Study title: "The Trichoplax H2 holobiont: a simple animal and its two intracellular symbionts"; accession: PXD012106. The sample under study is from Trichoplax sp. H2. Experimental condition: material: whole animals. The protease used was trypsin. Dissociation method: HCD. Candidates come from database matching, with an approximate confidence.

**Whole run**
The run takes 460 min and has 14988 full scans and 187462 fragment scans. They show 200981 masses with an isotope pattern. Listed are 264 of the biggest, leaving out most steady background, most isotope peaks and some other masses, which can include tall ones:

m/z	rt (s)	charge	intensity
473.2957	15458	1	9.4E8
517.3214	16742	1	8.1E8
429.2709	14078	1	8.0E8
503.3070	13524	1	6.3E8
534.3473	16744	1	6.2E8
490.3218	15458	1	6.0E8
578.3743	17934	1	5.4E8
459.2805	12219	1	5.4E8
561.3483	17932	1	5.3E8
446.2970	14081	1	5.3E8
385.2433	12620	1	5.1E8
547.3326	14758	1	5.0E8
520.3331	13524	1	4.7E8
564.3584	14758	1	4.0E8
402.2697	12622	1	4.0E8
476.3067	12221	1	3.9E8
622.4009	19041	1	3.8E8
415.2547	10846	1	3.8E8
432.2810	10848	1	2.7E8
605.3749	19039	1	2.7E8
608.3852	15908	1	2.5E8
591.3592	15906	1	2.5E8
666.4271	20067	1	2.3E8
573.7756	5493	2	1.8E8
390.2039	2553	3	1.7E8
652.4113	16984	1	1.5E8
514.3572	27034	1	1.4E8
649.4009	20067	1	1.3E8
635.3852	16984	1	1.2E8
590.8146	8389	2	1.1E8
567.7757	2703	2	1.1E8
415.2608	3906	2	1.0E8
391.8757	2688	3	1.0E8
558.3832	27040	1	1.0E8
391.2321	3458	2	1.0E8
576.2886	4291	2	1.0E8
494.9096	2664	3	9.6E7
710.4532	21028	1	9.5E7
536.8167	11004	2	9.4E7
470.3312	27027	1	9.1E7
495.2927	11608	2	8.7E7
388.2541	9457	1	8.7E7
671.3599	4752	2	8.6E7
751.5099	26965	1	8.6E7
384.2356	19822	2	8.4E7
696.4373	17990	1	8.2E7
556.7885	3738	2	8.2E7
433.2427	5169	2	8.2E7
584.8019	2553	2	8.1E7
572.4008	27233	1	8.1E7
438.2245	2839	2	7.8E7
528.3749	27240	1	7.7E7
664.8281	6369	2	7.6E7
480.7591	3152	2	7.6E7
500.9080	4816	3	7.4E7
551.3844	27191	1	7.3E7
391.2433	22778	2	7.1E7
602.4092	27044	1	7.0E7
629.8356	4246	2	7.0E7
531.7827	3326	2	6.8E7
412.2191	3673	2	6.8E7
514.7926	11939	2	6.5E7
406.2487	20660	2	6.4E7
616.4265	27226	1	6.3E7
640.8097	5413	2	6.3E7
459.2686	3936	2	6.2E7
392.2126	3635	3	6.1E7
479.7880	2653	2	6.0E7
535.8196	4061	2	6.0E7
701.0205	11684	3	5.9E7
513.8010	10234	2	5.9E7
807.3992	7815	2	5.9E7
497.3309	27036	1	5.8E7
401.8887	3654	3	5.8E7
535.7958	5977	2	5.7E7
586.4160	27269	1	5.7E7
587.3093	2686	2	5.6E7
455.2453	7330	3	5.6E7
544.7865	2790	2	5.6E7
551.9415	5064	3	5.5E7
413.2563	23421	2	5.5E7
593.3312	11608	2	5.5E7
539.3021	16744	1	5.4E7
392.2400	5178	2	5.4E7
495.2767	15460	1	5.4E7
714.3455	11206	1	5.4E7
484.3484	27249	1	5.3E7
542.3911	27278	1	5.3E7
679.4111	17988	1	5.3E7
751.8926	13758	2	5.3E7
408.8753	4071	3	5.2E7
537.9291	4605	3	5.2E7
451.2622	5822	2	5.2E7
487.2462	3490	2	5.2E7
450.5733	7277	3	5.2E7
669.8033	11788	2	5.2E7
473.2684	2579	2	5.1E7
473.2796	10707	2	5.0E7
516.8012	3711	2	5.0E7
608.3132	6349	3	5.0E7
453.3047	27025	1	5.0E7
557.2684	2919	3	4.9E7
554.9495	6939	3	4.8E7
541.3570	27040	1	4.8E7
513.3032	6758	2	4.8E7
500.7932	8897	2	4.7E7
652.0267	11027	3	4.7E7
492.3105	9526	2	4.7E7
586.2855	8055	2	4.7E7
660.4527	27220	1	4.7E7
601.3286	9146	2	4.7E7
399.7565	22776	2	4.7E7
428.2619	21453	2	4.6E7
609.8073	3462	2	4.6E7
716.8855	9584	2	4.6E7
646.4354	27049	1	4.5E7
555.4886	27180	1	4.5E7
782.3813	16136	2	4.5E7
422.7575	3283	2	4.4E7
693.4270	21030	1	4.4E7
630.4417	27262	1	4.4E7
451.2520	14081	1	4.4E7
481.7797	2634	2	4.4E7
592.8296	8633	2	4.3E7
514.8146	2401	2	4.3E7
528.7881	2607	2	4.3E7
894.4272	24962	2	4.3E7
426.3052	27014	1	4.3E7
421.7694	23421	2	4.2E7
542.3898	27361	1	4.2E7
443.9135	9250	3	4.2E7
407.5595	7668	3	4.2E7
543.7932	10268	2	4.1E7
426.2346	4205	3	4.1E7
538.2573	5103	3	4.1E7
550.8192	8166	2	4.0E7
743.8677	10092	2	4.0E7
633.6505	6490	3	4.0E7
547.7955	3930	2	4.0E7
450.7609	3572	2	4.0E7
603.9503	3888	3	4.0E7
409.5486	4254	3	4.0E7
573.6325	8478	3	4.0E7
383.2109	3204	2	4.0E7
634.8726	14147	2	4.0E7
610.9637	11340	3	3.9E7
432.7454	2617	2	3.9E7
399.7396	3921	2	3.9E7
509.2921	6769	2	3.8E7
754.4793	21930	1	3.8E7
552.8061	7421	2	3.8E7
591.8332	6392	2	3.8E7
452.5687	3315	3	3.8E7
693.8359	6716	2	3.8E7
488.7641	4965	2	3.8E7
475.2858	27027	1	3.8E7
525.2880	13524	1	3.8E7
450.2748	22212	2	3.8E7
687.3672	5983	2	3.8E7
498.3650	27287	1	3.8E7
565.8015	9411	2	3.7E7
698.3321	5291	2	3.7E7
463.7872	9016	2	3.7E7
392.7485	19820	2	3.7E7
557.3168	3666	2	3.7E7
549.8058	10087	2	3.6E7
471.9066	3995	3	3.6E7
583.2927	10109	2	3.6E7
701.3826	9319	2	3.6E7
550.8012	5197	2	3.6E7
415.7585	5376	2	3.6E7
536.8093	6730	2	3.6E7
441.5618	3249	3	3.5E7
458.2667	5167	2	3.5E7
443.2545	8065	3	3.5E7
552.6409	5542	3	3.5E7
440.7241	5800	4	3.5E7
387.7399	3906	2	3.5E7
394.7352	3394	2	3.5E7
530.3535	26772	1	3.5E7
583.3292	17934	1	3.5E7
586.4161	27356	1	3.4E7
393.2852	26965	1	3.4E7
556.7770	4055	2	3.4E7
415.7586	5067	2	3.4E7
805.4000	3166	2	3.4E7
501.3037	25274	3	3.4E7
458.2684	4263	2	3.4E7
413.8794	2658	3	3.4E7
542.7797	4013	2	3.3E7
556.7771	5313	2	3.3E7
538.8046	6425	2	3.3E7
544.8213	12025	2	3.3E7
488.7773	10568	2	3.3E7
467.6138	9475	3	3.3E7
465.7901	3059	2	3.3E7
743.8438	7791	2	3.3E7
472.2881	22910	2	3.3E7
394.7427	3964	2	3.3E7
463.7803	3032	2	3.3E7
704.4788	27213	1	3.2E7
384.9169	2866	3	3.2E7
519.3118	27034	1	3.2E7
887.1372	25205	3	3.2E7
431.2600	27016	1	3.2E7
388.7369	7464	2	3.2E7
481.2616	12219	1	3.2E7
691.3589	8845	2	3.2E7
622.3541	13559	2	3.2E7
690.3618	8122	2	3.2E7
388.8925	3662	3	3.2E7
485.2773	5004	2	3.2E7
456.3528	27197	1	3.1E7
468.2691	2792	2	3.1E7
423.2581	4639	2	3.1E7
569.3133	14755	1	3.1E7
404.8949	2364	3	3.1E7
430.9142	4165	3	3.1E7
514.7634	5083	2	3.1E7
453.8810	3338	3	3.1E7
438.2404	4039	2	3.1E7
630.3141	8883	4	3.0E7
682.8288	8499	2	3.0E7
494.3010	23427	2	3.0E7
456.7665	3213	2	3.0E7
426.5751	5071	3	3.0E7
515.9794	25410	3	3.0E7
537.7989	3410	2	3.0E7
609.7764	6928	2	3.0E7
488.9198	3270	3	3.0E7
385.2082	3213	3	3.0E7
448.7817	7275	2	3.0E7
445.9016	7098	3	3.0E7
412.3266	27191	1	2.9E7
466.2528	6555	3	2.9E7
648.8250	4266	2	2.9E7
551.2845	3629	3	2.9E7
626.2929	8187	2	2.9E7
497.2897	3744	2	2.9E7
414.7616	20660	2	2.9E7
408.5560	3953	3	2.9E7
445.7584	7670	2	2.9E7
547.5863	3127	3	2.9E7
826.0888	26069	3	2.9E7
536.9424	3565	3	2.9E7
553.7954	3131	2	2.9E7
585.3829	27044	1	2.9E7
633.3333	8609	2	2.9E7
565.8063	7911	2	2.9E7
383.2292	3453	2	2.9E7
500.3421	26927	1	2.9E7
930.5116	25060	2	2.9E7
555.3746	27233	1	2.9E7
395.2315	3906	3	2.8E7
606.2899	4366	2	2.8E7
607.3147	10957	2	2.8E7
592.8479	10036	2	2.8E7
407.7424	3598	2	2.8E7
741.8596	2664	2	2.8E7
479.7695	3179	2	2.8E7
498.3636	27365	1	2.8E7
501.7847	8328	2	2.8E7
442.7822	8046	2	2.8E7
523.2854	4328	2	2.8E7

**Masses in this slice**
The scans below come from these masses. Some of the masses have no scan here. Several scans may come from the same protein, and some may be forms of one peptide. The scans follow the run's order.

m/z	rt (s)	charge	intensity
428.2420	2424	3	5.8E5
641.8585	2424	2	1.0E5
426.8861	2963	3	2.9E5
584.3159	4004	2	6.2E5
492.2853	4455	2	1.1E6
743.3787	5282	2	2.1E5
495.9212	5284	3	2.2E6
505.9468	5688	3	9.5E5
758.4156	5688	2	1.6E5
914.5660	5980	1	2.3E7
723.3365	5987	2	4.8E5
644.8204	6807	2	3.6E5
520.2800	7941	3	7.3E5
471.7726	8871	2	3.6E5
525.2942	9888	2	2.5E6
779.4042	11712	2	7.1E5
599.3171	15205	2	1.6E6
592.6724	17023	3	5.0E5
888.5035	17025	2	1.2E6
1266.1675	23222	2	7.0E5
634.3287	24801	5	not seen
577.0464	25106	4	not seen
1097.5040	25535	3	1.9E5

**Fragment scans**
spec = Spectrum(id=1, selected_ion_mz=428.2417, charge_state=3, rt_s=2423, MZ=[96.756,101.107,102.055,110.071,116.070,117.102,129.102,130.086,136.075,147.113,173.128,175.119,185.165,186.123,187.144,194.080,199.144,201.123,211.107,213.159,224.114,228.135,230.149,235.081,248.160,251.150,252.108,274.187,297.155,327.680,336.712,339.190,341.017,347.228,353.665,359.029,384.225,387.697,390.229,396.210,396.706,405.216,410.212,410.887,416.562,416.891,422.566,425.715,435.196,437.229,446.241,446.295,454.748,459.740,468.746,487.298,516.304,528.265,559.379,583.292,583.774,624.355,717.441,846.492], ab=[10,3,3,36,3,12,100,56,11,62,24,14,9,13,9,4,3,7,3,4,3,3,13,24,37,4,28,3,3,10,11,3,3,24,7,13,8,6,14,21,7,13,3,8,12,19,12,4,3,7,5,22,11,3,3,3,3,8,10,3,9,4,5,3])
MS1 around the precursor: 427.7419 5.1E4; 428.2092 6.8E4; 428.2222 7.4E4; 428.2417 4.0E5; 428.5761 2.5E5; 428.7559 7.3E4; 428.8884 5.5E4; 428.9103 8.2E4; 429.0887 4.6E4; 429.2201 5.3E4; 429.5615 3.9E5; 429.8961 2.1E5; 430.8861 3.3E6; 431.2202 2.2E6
Ion assignments:
  147.11 y1 +K
  248.16 y2 +T
  347.23 y3 +V
  446.30 y4 +V
  559.38 y5 +I
  717.44 y7 +GT
  846.49 y8 +E
  516.30 y10++ +GK
  252.11 b2 +NH
  437.23 b4 +GK
  468.75 b9++
  129.10 y1-H2O
  130.09 y1-NH3
  230.15 y2-H2O
  116.07 y2-NH3++
  235.08 b2-NH3
  353.67 b7-H2O++
  410.21 b8-H2O++
  459.74 b9-H2O++
  224.11 a2
  422.57 p-NH3+++
  173.13 int. VT-CO
  185.17 int. IV-CO
  186.12 int. GK
  199.14 int. VV
  201.12 int. VT
  213.16 int. IV
  101.11 K immonium
  102.06 E immonium
  110.07 H immonium
ID: NHGKEGTIVVTK
How sure: near certain
Not ruled out: none
Source protein: mannose-1-phosphate guanylyltransferase (TRIADDRAFT_33563, B3SCS7, Trichoplax adhaerens)

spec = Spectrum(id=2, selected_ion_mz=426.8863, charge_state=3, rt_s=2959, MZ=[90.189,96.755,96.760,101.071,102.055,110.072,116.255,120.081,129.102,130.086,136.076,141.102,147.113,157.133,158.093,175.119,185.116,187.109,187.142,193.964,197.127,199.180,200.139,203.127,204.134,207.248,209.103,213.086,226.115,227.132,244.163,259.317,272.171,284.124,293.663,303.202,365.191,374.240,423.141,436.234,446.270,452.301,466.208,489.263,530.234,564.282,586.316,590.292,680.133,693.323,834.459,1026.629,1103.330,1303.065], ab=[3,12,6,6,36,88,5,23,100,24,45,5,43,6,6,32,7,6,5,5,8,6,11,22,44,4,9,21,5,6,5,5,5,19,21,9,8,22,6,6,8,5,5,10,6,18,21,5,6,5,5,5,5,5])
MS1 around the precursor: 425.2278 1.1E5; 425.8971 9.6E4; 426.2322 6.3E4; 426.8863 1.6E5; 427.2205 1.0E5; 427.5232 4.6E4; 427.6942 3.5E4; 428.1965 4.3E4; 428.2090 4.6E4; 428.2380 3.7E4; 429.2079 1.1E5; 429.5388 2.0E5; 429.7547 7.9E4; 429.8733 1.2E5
Ion assignments:
  147.11 y1 +K
  204.13 y2 +G
  303.20 y3 +V
  374.24 y4 +A
  489.26 y5 +D
  586.32 y6 +P
  293.66 y6++
  365.19 b3 +NIH
  436.23 b4 +A
  564.28 b5 +Q
  693.32 b6 +E
  129.10 y1-H2O
  130.09 y1-NH3
  187.11 y2-NH3
  200.14 a2
  209.10 int. HA
  213.09 int. PD
  284.12 int. PDA
  101.07 Q immonium
  102.06 E immonium
  110.07 H immonium
ID: NIHAQEPDAVGK
How sure: near certain
Not ruled out: none
Source protein: Calcyphosin-2 PH domain-containing protein (TRIADDRAFT_54792, B3RT06, Trichoplax adhaerens)

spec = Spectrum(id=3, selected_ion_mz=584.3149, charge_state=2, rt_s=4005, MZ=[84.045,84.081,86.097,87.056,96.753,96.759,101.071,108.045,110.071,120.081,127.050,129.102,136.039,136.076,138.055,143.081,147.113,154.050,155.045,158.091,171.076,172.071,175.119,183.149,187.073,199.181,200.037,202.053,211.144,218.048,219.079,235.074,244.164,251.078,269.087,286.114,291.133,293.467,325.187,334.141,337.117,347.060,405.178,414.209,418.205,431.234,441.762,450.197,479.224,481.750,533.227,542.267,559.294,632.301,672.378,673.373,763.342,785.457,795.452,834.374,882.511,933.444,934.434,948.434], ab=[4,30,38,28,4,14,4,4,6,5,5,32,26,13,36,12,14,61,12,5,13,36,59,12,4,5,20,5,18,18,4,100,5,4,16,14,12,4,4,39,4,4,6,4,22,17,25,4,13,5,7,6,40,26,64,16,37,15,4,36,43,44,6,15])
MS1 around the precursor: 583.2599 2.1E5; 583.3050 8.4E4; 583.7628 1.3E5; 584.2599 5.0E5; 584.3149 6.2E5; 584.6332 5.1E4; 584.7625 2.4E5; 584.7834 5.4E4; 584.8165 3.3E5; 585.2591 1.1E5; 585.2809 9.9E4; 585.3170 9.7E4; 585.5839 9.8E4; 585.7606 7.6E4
Ion assignments:
  175.12 y1 +R
  431.23 y3 +QQ
  559.29 y4 +Q
  672.38 y5 +I
  785.46 y6 +L
  882.51 y7 +P
  441.76 y7++
  172.07 b2 +GN
  286.11 b3 +N
  158.09 y1-NH3
  414.21 y3-NH3
  542.27 y4-NH3
  155.05 b2-NH3
  269.09 b3-NH3
  479.22 b5-NH3
  325.19 int. NPL
  84.05 Q-NH3 immonium
  86.10 L/I immonium
  87.06 N immonium
  101.07 Q immonium
ID: GNNPLIQQQR
How sure: near certain
Not ruled out: none
Source protein: Leucine-rich repeat-containing protein 34 (TRIADDRAFT_57724, B3S086, Trichoplax adhaerens)
Further peaks fit a co-eluting peptide: SM[+15.9949]VAMVDQDR, 2+, precursor 584.26. Ions: b2 235.07, b3 334.14, b4 405.18, y3 418.21, y4 533.23, y5 632.30, y6 763.34, y7 834.37, y8 933.44

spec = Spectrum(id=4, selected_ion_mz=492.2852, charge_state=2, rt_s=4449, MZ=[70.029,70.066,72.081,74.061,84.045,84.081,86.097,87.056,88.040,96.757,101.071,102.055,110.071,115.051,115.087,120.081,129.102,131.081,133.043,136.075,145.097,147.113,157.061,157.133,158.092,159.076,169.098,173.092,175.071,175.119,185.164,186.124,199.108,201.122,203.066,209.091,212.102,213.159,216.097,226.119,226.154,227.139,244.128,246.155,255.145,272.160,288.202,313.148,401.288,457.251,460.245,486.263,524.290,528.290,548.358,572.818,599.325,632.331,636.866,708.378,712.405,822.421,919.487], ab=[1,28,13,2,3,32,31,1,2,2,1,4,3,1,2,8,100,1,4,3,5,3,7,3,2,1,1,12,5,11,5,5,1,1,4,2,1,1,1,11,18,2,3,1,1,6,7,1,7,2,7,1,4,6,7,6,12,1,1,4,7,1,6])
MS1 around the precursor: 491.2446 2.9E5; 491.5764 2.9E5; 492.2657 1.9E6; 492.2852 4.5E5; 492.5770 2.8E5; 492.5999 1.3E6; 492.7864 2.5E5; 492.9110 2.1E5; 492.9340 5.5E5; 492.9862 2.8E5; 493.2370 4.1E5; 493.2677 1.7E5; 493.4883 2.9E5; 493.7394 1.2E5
Ion assignments:
  175.12 y1 +R
  457.25 y4 +ANP
  528.29 y5 +A
  599.33 y6 +A
  173.09 b2 +TA
  272.16 b3 +V
  712.41 b8
  158.09 y1-NH3
  255.15 y2-NH3
  74.06 a1
  145.10 a2
  70.07 P immonium
  72.08 V immonium
  86.10 L/I immonium
  87.06 N immonium
ID: TAVLAAANPR
How sure: near certain
Not ruled out: none
Source protein: DNA replication licensing factor MCM4 (TRIADDRAFT_35366, B3RJ34, Trichoplax adhaerens)

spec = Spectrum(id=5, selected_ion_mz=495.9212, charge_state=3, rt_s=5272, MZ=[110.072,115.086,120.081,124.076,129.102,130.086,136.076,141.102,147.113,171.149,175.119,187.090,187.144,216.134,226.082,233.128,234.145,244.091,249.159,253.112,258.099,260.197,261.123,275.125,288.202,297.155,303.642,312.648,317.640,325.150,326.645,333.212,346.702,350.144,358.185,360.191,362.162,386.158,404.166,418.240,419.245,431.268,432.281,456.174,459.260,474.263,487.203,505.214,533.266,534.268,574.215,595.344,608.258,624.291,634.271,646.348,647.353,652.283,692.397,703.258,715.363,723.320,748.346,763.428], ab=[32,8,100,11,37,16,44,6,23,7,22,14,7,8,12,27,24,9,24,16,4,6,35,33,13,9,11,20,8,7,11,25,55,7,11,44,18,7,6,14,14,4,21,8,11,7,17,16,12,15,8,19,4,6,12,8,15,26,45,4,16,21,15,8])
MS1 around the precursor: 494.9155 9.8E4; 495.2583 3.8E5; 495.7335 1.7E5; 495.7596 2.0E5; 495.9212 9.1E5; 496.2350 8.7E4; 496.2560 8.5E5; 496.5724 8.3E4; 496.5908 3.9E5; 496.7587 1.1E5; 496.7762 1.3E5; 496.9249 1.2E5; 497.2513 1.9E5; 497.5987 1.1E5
Ion assignments:
  147.11 y1 +K
  234.15 y2 +S
  333.21 y3 +V
  432.28 y4 +V
  595.34 y5 +Y
  692.40 y6 +P
  346.70 y6++
  763.43 y7 +A
  275.13 b2 +HH
  404.17 b3 +E
  505.21 b4 +T
  253.11 b4++
  652.28 b5 +F
  326.65 b5++
  723.32 b6 +A
  362.16 b6++
  129.10 y1-H2O
  130.09 y1-NH3
  216.13 y2-H2O
  386.16 b3-H2O
  487.20 b4-H2O
  634.27 b5-H2O
  317.64 b5-H2O++
  624.29 a5
  233.13 int. PY-CO
  261.12 int. PY
  360.19 int. PYV
  459.26 int. PYVV
  110.07 H immonium
  120.08 F immonium
  136.08 Y immonium
ID: HHETFAAPYVVSK
How sure: near certain
Not ruled out: none
Source protein: Uncharacterized protein (TRIADDRAFT_54855, B3RT66, Trichoplax adhaerens)

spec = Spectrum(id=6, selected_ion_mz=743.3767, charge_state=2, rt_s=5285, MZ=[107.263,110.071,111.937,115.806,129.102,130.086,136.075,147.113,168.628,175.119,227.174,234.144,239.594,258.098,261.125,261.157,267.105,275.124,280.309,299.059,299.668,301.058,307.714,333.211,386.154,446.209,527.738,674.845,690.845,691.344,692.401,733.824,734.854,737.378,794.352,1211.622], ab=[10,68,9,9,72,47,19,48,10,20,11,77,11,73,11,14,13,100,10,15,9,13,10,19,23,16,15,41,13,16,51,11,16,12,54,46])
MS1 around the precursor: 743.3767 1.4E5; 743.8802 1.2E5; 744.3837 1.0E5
Same neutral mass as scan 5, at another charge and at about the same time. Recurring here: that scan's b2, y1, y2, y3 and y6.
Ion assignments:
  147.11 y1 +K
  234.14 y2 +S
  333.21 y3 +V
  692.40 y6 +PYV
  1211.62 y11
  674.85 y12++ +H
  275.12 b2 +HH
  794.35 b7
  446.21 b8++ +P
  527.74 b9++ +Y
  129.10 y1-H2O
  130.09 y1-NH3
  386.15 b3-H2O
  734.85 p-NH3++
  267.11 int. HE
  110.07 H immonium
  136.08 Y immonium
ID: HHETFAAPYVVSK
How sure: near certain
Not ruled out: none
Source protein: Uncharacterized protein (TRIADDRAFT_54855, B3RT66, Trichoplax adhaerens)

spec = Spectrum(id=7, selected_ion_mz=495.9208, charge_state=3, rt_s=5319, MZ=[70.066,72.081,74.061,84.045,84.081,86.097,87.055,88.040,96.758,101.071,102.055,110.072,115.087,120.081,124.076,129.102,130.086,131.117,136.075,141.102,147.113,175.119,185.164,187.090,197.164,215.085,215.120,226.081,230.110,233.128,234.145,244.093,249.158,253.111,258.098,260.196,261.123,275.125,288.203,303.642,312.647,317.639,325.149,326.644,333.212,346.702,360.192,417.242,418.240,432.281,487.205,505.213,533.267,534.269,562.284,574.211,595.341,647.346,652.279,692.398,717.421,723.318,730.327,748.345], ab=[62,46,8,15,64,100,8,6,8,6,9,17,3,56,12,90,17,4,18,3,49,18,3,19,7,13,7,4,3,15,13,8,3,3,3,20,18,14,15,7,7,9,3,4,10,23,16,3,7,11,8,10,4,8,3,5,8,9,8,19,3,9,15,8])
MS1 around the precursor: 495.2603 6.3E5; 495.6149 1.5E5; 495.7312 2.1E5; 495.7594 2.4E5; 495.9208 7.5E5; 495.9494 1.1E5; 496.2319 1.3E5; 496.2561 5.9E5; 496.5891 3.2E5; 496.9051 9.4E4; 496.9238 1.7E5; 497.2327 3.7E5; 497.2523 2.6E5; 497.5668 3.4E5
Same precursor as scan 5. Shared peaks include that scan's b6, y1, y2, y3, y4, y5, y6 and y6++.
Ion assignments:
  147.11 y1 +K
  74.06 y1++
  234.15 y2 +S
  333.21 y3 +V
  432.28 y4 +V
  595.34 y5 +Y
  692.40 y6 +P
  346.70 y6++
  275.13 b2 +HH
  505.21 b4 +ET
  253.11 b4++
  652.28 b5 +F
  326.64 b5++
  723.32 b6 +A
  129.10 y1-H2O
  130.09 y1-NH3
  487.21 b4-H2O
  317.64 b5-H2O++
  233.13 int. PY-CO
  261.12 int. PY
  360.19 int. PYV
  70.07 P immonium
  72.08 V immonium
  84.05 E-H2O immonium
  84.08 K-NH3 immonium
  102.06 E immonium
  110.07 H immonium
  120.08 F immonium
  136.08 Y immonium
ID: HHETFAAPYVVSK
How sure: near certain
Not ruled out: none
Source protein: Uncharacterized protein (TRIADDRAFT_54855, B3RT66, Trichoplax adhaerens)

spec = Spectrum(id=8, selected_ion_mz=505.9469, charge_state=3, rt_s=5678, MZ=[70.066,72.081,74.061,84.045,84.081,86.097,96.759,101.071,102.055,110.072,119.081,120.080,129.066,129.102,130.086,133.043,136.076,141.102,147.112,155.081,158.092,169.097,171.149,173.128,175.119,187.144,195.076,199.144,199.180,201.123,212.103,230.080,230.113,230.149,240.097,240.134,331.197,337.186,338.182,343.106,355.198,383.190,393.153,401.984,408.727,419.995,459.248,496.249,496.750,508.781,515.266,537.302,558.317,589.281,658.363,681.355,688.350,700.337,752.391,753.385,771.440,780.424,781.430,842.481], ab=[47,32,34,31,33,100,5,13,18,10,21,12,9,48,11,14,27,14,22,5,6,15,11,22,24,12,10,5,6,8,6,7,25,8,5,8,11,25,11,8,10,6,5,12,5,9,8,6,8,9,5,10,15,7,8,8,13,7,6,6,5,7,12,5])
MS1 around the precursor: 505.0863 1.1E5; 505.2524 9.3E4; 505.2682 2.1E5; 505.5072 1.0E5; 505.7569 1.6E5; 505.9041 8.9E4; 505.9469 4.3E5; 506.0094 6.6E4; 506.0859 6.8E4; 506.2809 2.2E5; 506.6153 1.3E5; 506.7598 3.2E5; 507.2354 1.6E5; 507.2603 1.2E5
Ion assignments:
  147.11 y1 +K
  74.06 y1++
  331.20 y3 +PS
  589.28 y5 +EE
  688.35 y6 +V
  408.73 y7++ +K
  459.25 y8++ +T
  508.78 y9++ +V
  558.32 y10++ +V
  129.10 y1-H2O
  130.09 y1-NH3
  383.19 b4-H2O
  102.06 a1
  70.07 P immonium
  72.08 V immonium
  84.05 E-H2O immonium
  84.08 K-NH3 immonium
  86.10 L/I immonium
ID: EGTIVVTKVEEPSK
How sure: near certain
Not ruled out: none
Source protein: mannose-1-phosphate guanylyltransferase (TRIADDRAFT_33563, B3SCS7, Trichoplax adhaerens)

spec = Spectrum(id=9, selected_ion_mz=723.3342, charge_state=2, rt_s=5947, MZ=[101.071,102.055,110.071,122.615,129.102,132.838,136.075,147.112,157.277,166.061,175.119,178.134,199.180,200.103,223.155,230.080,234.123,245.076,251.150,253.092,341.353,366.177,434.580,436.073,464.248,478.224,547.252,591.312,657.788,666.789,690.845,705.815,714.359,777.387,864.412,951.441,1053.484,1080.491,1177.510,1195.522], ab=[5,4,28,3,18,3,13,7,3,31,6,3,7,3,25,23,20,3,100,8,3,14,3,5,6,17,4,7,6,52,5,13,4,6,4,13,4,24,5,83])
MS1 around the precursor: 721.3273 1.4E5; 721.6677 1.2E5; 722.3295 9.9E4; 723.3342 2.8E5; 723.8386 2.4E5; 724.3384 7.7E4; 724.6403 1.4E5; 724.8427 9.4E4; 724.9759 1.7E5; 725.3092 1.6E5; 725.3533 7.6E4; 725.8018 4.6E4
Ion assignments: nothing assigned
ID: not identified

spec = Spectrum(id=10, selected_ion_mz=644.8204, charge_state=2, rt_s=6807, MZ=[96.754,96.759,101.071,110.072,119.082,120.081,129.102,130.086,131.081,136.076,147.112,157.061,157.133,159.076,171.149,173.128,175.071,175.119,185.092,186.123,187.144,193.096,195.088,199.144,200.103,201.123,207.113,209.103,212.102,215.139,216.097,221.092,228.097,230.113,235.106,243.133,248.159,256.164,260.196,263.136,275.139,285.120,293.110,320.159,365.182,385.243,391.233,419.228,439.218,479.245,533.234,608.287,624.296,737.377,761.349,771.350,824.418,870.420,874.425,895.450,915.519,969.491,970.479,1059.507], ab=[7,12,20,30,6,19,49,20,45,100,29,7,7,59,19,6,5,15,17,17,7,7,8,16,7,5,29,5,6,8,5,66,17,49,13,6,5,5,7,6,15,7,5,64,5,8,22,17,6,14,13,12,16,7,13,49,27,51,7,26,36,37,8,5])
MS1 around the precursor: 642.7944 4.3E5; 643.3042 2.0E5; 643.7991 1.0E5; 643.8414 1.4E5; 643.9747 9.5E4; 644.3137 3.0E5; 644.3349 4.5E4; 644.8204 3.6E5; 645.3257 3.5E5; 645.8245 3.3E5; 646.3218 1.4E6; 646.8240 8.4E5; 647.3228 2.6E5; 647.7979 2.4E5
Ion assignments:
  147.11 y1 +K
  479.25 y5
  608.29 y6 +E
  771.35 y7 +Y
  870.42 y8 +V
  969.49 y9 +V
  221.09 b2 +YG
  320.16 b3 +V
  419.23 b4 +V
  129.10 y1-H2O
  130.09 y1-NH3
  186.12 y2-H2O
  193.10 a2
  391.23 a4
  256.16 int. GVV
  136.08 Y immonium
ID: YGVVVYESSTGK
How sure: very likely
Not ruled out: none
Source protein: mannose-1-phosphate guanylyltransferase (TRIADDRAFT_33563, B3SCS7, Trichoplax adhaerens)

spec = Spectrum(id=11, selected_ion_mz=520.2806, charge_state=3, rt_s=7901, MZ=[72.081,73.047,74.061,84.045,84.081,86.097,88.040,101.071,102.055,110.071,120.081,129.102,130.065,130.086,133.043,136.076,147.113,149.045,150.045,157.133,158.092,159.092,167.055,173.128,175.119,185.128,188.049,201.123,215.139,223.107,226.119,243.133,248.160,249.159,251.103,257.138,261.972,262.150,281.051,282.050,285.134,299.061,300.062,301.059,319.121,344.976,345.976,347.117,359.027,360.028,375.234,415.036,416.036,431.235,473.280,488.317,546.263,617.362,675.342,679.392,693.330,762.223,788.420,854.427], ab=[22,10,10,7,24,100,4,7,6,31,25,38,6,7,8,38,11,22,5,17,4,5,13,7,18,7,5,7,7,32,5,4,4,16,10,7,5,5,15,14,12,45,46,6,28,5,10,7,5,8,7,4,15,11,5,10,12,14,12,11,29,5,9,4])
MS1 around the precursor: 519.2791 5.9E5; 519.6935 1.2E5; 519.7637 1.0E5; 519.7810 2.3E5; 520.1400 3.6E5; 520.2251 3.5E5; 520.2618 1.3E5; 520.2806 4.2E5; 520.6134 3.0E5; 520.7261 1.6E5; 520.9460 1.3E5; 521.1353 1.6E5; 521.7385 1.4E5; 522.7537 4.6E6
Ion assignments:
  175.12 y1 +R
  262.15 y2 +S
  375.23 y3 +I
  488.32 y4 +L
  617.36 y5 +E
  285.13 b2 +HF
  158.09 y1-NH3
  257.14 a2
  74.06 T immonium
  84.05 E-H2O immonium
  84.08 K-NH3 immonium
  86.10 L/I immonium
  88.04 D immonium
  102.06 E immonium
  110.07 H immonium
  120.08 F immonium
ID: HFEATLDKELISR
How sure: near certain
Not ruled out: none
Source protein: Uncharacterized protein (TRIADDRAFT_54855, B3RT66, Trichoplax adhaerens)

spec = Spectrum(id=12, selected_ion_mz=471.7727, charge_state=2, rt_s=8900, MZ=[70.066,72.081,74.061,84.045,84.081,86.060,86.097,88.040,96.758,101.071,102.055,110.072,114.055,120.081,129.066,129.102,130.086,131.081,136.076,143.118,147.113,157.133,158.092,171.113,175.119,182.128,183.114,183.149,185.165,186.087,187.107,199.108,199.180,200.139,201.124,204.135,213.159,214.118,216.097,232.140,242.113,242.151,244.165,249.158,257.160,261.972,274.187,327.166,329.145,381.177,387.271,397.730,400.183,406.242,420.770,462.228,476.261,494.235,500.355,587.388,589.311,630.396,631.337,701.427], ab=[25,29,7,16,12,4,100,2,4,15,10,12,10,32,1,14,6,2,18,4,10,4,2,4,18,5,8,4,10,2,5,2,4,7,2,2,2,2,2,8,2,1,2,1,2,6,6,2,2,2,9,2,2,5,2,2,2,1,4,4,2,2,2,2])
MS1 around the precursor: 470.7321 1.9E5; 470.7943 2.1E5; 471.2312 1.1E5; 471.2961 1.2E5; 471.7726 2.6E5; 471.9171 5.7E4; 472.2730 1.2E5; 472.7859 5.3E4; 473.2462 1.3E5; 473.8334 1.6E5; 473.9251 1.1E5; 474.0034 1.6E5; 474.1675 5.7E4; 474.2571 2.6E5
Ion assignments:
  175.12 y1 +R
  274.19 y2 +V
  387.27 y3 +I
  500.36 y4 +I
  587.39 y5 +S
  701.43 y6 +N
  114.06 b1 +[+42.0106]-A
  242.11 b2 +Q
  158.09 y1-NH3
  257.16 y2-NH3
  406.24 y7-H2O++
  86.06 a1
  214.12 a2
  183.11 int. SI-H2O
  185.17 int. IV-CO
  201.12 int. SI
  213.16 int. IV
  72.08 V immonium
  84.05 Q-NH3 immonium
  86.10 L/I immonium
  101.07 Q immonium
ID: [+42.0106]-AQNSIIVR
How sure: near certain
Not ruled out: none
Source protein: Nuclear protein localization protein 4 homolog (TRIADDRAFT_63700, B3RMF9, Trichoplax adhaerens)

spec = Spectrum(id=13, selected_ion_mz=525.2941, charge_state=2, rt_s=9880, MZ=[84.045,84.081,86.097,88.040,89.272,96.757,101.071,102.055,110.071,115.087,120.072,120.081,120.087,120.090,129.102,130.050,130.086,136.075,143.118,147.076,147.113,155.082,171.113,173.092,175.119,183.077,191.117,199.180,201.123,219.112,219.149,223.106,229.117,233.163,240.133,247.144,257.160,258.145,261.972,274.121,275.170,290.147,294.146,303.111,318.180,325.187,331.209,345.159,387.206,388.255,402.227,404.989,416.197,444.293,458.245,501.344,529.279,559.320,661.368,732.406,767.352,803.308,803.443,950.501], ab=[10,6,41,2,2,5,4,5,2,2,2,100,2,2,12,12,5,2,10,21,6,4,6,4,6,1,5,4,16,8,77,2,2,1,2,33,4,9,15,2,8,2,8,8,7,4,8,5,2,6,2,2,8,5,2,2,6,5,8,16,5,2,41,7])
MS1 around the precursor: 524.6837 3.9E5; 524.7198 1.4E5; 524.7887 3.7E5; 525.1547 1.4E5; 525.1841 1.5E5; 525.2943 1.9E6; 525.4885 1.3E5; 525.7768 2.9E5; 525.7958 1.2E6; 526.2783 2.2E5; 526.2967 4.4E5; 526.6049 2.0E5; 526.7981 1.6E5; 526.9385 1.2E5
Ion assignments:
  147.11 y1 +K
  275.17 y2 +Q
  388.26 y3 +L
  501.34 y4 +L
  661.37 y5 +C[+57.0215]
  732.41 y6 +A
  803.44 y7 +A
  402.23 y7++
  247.14 b2 +VF
  318.18 b3 +A
  129.10 y1-H2O
  130.09 y1-NH3
  257.16 y2-H2O
  258.15 y2-NH3
  219.15 a2
  191.12 int. FA-CO
  219.11 int. FA
  274.12 int. C[+57.0215]L
  290.15 int. FAA
  303.11 int. AAC[+57.0215]
  345.16 int. AC[+57.0215]L
  387.21 int. C[+57.0215]LL
  416.20 int. AAC[+57.0215]L
  458.25 int. AC[+57.0215]LL
  84.05 Q-NH3 immonium
  84.08 K-NH3 immonium
  86.10 L/I immonium
  101.07 Q immonium
  120.08 F immonium
ID: VFAAC[+57.0215]LLQK
How sure: near certain
Not ruled out: none
Source protein: Uncharacterized protein (TRIADDRAFT_54855, B3RT66, Trichoplax adhaerens)

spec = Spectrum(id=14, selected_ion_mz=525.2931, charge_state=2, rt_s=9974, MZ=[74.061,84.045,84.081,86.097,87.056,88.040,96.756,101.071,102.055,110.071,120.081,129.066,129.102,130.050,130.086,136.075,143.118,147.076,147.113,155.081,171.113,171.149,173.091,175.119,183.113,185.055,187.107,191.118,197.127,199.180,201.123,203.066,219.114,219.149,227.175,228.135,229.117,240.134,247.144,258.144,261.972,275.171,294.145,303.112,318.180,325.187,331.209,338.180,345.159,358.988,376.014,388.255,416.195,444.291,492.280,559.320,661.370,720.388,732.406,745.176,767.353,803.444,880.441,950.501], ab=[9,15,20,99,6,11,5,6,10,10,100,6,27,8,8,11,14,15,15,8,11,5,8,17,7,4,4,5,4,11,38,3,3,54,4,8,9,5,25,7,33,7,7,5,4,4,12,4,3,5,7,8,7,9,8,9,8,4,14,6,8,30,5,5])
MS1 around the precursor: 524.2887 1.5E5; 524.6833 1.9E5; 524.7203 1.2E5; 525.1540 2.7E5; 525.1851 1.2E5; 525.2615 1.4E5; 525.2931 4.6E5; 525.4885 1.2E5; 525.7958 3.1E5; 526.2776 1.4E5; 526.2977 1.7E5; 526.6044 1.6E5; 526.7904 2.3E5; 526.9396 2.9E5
The same precursor as scan 13, but 2 min later. Shared peaks include that scan's b2, b3, y1, y2, y3, y5, y6 and y7.
Ion assignments:
  147.11 y1 +K
  275.17 y2 +Q
  388.26 y3 +L
  661.37 y5 +C[+57.0215]L
  732.41 y6 +A
  803.44 y7 +A
  247.14 b2 +VF
  318.18 b3 +A
  129.10 y1-H2O
  130.09 y1-NH3
  258.14 y2-NH3
  219.15 a2
  191.12 int. FA-CO
  199.18 int. LL-CO
  219.11 int. FA
  227.18 int. LL
  303.11 int. AAC[+57.0215]
  345.16 int. AC[+57.0215]L
  416.20 int. AAC[+57.0215]L
  84.05 Q-NH3 immonium
  84.08 K-NH3 immonium
  86.10 L/I immonium
  101.07 Q immonium
  120.08 F immonium
ID: VFAAC[+57.0215]LLQK
How sure: near certain
Not ruled out: none
Source protein: Uncharacterized protein (TRIADDRAFT_54855, B3RT66, Trichoplax adhaerens)

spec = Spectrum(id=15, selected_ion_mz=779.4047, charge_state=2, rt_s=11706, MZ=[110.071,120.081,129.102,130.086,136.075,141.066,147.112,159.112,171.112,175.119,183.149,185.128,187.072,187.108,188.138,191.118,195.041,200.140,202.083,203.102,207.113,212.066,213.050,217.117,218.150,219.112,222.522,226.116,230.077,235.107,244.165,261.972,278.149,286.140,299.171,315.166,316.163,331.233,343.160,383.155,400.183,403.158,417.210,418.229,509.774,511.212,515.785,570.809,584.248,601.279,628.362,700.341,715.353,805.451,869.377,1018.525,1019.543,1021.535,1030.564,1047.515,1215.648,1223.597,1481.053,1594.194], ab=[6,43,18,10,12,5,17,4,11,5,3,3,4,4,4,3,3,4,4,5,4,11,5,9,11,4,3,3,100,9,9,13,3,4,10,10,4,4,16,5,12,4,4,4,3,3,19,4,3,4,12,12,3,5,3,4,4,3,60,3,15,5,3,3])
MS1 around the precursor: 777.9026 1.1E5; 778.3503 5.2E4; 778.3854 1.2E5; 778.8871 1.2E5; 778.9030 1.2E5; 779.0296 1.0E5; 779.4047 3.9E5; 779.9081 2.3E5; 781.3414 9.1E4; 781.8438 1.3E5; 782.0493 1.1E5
Ion assignments:
  147.11 y1 +K
  218.15 y2 +A
  331.23 y3 +L
  805.45 y7
  1030.56 y9 +PQ
  515.79 y9++
  1215.65 y11 +GQ
  230.08 b2 +DN
  343.16 b3 +I
  400.18 b4 +G
  129.10 y1-H2O
  130.09 y1-NH3
  200.14 y2-H2O
  212.07 b2-H2O
  213.05 b2-NH3
  383.16 b4-NH3
  511.21 b5-NH3
  202.08 a2
  315.17 a3
  171.11 int. IG
  185.13 int. LA
  226.12 int. QP
  299.17 int. IGQ
  700.34 int. PQNFNV
  120.08 F immonium
ID: DNIGQPQNFNVLAK
How sure: near certain
Not ruled out: none
Source protein: Nuclear protein localization protein 4 homolog (TRIADDRAFT_63700, B3RMF9, Trichoplax adhaerens)

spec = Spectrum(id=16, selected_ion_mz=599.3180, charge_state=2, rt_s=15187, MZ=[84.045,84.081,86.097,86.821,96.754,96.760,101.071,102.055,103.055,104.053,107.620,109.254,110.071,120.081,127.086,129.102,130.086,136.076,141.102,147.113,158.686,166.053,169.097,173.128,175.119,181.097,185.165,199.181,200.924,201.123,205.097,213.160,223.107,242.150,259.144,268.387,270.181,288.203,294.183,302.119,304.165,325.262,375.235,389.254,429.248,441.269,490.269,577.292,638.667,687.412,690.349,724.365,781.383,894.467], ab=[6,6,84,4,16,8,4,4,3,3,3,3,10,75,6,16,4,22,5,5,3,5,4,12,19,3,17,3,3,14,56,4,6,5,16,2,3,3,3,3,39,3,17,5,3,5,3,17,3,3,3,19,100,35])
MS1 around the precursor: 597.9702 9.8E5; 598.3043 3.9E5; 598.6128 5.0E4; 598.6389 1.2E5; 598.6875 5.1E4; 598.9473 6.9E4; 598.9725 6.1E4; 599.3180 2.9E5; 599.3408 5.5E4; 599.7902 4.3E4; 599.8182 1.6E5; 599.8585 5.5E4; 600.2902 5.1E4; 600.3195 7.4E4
Ion assignments:
  175.12 y1 +R
  288.20 y2 +L
  375.24 y3 +S
  577.29 y5 +SD
  724.37 y6 +F
  781.38 y7 +G
  894.47 y8 +L
  205.10 b2 +FG
  304.17 b3 +V
  173.13 int. SL-CO
  185.17 int. VL-CO
  201.12 int. SL
  213.16 int. VL
  270.18 int. GVL
  86.10 L/I immonium
  120.08 F immonium
ID: FGVLGFSDSLR
How sure: near certain
Not ruled out: none
Source protein: Uncharacterized protein (TRIADDRAFT_54855, B3RT66, Trichoplax adhaerens)

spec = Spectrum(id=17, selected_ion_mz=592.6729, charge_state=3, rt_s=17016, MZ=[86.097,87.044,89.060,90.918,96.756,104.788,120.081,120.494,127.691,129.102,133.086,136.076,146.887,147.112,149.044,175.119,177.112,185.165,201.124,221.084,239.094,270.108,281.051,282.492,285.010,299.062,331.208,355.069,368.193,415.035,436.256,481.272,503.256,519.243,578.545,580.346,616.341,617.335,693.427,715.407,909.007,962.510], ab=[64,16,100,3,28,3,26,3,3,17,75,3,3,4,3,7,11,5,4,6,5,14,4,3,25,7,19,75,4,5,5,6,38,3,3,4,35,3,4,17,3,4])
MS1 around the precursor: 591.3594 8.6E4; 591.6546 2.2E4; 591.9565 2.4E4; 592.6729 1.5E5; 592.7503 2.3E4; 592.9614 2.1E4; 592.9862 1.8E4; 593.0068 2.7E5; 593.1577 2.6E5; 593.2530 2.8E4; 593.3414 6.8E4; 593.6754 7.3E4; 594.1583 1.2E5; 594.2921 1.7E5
Ion assignments:
  175.12 y1 +R
  331.21 y3 +GV
  503.26 y5 +GD
  616.34 y6 +I
  715.41 y7 +V
  481.27 b5
  580.35 b6 +V
  693.43 b7 +I
  270.11 int. GPD
  368.19 int. GPNV
  86.10 L/I immonium
ID: IGPNVVIGPDVVIGDGVR
How sure: very likely
Not ruled out: none
Source protein: mannose-1-phosphate guanylyltransferase (TRIADDRAFT_33563, B3SCS7, Trichoplax adhaerens)

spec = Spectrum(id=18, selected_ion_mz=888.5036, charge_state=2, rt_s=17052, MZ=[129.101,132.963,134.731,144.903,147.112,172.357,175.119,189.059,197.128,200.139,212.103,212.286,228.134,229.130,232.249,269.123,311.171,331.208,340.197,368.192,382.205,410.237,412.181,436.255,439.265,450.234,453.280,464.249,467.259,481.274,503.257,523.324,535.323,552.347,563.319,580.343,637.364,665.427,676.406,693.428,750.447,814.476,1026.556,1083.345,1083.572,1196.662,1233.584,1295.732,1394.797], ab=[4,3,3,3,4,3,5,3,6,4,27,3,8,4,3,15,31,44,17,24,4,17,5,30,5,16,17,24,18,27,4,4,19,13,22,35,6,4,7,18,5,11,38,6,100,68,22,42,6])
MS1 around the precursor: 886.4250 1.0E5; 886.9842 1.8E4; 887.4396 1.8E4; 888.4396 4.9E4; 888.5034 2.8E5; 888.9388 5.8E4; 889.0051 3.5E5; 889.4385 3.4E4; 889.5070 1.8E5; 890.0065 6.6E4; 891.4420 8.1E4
Same neutral mass as scan 17, in a different charge state. The peaks in common include scan 17's b5, b6, b7, y1, y3 and y5.
Ion assignments:
  175.12 y1 +R
  331.21 y3 +GV
  503.26 y5 +GD
  814.48 y8 +VVI
  1026.56 y10 +PD
  1083.57 y11 +G
  1196.66 y12 +I
  1295.73 y13 +V
  1394.80 y14 +V
  382.21 b4
  481.27 b5 +V
  580.34 b6 +V
  693.43 b7 +I
  750.45 b8 +G
  464.25 b5-NH3
  563.32 b6-NH3
  676.41 b7-NH3
  453.28 a5
  552.35 a6
  212.10 int. PN
  269.12 int. GPN
  311.17 int. PNV
  368.19 int. GPNV
  410.24 int. PNVV
  523.32 int. PNVVI
ID: IGPNVVIGPDVVIGDGVR
How sure: near certain
Not ruled out: none
Source protein: mannose-1-phosphate guanylyltransferase (TRIADDRAFT_33563, B3SCS7, Trichoplax adhaerens)

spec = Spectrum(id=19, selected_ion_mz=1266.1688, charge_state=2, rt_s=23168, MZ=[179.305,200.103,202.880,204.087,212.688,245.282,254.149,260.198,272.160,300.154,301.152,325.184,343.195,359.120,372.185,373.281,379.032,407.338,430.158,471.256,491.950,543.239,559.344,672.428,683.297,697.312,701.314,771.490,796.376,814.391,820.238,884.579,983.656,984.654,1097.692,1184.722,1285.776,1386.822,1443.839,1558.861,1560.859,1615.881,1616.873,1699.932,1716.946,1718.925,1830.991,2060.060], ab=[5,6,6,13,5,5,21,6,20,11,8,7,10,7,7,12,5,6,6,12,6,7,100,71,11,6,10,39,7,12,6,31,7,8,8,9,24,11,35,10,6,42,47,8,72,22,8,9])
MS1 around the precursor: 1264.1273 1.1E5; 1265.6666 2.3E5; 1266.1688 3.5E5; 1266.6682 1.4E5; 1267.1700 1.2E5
Ion assignments: nothing assigned
ID: unassigned

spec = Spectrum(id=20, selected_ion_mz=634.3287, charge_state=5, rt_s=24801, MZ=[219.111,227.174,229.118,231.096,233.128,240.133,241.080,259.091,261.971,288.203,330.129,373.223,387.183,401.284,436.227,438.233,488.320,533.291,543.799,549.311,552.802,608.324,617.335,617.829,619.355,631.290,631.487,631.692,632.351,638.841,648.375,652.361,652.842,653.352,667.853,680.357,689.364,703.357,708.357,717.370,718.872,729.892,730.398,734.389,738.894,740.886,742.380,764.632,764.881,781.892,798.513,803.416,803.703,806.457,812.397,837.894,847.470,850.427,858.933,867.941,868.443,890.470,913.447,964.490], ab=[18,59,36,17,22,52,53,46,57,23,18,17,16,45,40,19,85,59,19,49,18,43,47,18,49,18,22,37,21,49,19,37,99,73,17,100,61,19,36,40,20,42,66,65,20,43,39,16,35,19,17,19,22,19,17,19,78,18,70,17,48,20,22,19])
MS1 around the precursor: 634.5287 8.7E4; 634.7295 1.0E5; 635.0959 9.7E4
Ion assignments:
  288.20 y2 +LR
  401.28 y3 +I
  488.32 y4 +S
  619.36 y5 +M
  734.39 y6 +D
  847.47 y7 +L
  552.80 y9++ +EK
  617.34 y10++ +E
  652.84 y11++ +A
  717.37 y12++ +E
  781.89 y13++ +E
  436.23 b4
  549.31 b5 +L
  648.38 b6 +V
  638.84 b11++
  689.36 b12++ +T
  738.89 b13++ +V
  803.42 b14++ +E
  867.94 b15++ +E
  850.43 b22+++
  543.80 y9-H2O++
  608.32 y10-H2O++
  708.36 y12-H2O++
  837.89 y14-NH3++
  680.36 b12-H2O++
  729.89 b13-H2O++
  730.40 b13-NH3++
  858.93 b15-H2O++
  227.17 int. IL
  229.12 int. VE
  231.10 int. EE-CO
  241.08 int. EE-H2O
  259.09 int. EE
  330.13 int. EEA
  387.18 int. EEK
ID: IANHLVSLYHQTVEEEAEEKLDMSILR
How sure: near certain
Not ruled out: none
Source protein: DNA replication licensing factor MCM4 (TRIADDRAFT_35366, B3RJ34, Trichoplax adhaerens)

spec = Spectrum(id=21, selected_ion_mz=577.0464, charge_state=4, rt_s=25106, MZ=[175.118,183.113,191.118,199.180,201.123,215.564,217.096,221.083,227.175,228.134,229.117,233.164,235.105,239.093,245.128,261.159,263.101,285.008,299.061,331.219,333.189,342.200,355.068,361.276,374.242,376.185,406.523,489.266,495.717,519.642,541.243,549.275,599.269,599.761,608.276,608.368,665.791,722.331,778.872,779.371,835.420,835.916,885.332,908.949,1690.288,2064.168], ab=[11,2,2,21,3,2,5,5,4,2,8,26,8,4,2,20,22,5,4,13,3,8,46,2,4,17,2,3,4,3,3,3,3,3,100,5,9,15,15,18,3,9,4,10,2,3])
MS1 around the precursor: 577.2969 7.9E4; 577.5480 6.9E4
Ion assignments:
  175.12 y1 +R
  331.22 y2 +R
  495.72 y7++
  608.28 y9++ +PQ
  665.79 y10++ +D
  722.33 y11++ +L
  778.87 y12++ +I
  835.42 y13++ +L
  908.95 y14++ +F
  263.10 b2 +FD
  376.19 b3 +L
  489.27 b4 +I
  599.27 y9-H2O++
  599.76 y9-NH3++
  235.11 a2
  199.18 int. LI-CO
  201.12 int. DL-CO
  227.18 int. LI
  229.12 int. DL
  233.16 int. IF-CO
  261.16 int. IF
  342.20 int. DLI
  374.24 int. LIF
  779.37 y12++ isotope
ID: FDLIFLILDPQHEDYDRR
How sure: near certain
Not ruled out: none
Source protein: DNA replication licensing factor MCM4 (TRIADDRAFT_35366, B3RJ34, Trichoplax adhaerens)

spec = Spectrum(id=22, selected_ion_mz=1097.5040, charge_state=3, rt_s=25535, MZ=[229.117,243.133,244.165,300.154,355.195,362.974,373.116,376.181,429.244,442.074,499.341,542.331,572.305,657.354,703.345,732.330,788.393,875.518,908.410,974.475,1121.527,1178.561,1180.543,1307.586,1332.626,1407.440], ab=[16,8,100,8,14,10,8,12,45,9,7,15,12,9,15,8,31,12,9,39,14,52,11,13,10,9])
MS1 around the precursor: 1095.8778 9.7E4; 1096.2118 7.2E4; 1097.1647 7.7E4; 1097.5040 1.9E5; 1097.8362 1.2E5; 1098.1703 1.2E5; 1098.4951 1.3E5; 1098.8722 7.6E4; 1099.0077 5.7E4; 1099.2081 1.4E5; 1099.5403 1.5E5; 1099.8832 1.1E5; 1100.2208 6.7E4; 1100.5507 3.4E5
Ion assignments:
  244.17 y2 +PK
  429.24 y4 +GQ
  542.33 y5 +I
  657.35 y6 +D
  788.39 y7 +M
  974.48 y8 +W
  1121.53 y9 +F
  1178.56 y10 +G
  1307.59 y11 +E
  229.12 b2 +EV
  376.18 b3 +F
  572.31 b5 +PV
  703.35 b6 +M
  1332.63 b12
  355.20 y3-NH3
  243.13 int. EL
  300.15 int. GEL
ID: EVFPVMSQN[+0.9840]GELFC[+57.0215]TELEGFWMDIGQPK picked at isotope +1
How sure: likely
Not ruled out: EVFPVMSQNGELFC[+57.0215]TELEGFWMDIGQPK picked at isotope +2 (long shot)
Either deamidation, or the instrument picked a heavier isotope.
Source protein: mannose-1-phosphate guanylyltransferase (TRIADDRAFT_33563, B3SCS7, Trichoplax adhaerens)

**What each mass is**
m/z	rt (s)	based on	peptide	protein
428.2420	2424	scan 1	NHGKEGTIVVTK	mannose-1-phosphate guanylyltransferase (B3SCS7)
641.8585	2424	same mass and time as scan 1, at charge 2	NHGKEGTIVVTK	mannose-1-phosphate guanylyltransferase (B3SCS7)
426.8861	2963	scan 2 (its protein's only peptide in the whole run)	NIHAQEPDAVGK	Calcyphosin-2 PH domain-containing protein (B3RT06) (rests on one peptide)
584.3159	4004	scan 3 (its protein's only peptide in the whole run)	GNNPLIQQQR	Leucine-rich repeat-containing protein 34 (B3S086) (rests on one peptide)
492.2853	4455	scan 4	TAVLAAANPR	DNA replication licensing factor MCM4 (B3RJ34)
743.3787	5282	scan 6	HHETFAAPYVVSK	Uncharacterized protein (B3RT66)
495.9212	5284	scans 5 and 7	HHETFAAPYVVSK	Uncharacterized protein (B3RT66)
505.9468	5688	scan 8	EGTIVVTKVEEPSK	mannose-1-phosphate guanylyltransferase (B3SCS7)
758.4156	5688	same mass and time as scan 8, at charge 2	EGTIVVTKVEEPSK	mannose-1-phosphate guanylyltransferase (B3SCS7)
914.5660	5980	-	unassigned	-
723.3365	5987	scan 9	unassigned	-
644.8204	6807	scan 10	YGVVVYESSTGK	mannose-1-phosphate guanylyltransferase (B3SCS7)
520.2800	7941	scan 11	HFEATLDKELISR	Uncharacterized protein (B3RT66)
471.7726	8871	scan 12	[+42.0106]-AQNSIIVR	Nuclear protein localization protein 4 homolog (B3RMF9)
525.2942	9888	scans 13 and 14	VFAAC[+57.0215]LLQK	Uncharacterized protein (B3RT66)
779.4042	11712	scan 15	DNIGQPQNFNVLAK	Nuclear protein localization protein 4 homolog (B3RMF9)
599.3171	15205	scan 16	FGVLGFSDSLR	Uncharacterized protein (B3RT66)
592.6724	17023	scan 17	IGPNVVIGPDVVIGDGVR	mannose-1-phosphate guanylyltransferase (B3SCS7)
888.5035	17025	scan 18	IGPNVVIGPDVVIGDGVR	mannose-1-phosphate guanylyltransferase (B3SCS7)
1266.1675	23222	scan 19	unassigned	-
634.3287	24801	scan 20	IANHLVSLYHQTVEEEAEEKLDMSILR	DNA replication licensing factor MCM4 (B3RJ34)
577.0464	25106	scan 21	FDLIFLILDPQHEDYDRR	DNA replication licensing factor MCM4 (B3RJ34)
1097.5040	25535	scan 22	EVFPVMSQN[+0.9840]GELFC[+57.0215]TELEGFWMDIGQPK picked at isotope +1 (uncertain)	mannose-1-phosphate guanylyltransferase (B3SCS7)

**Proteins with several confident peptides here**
- Scans 1, 8, 10, 17, 18 and 22: 5 peptides of mannose-1-phosphate guanylyltransferase (TRIADDRAFT_33563, B3SCS7, Trichoplax adhaerens). These scans cover residues 126-155, 196-223 and 268-285 of its 360 residues.
- Scans 4, 20 and 21: 3 peptides of DNA replication licensing factor MCM4 (TRIADDRAFT_35366, B3RJ34, Trichoplax adhaerens). These scans cover residues 418-427 and 451-495 of its 670 residues.
- Scans 5, 6, 7, 11, 13, 14 and 16: 4 peptides of Uncharacterized protein (TRIADDRAFT_54855, B3RT66, Trichoplax adhaerens). These scans cover residues 57-65, 169-192 and 224-236 of its 250 residues.
- Scans 12 and 15: 2 peptides of Nuclear protein localization protein 4 homolog (TRIADDRAFT_63700, B3RMF9, Trichoplax adhaerens). These scans cover residues 2-9 and 487-500 of its 606 residues.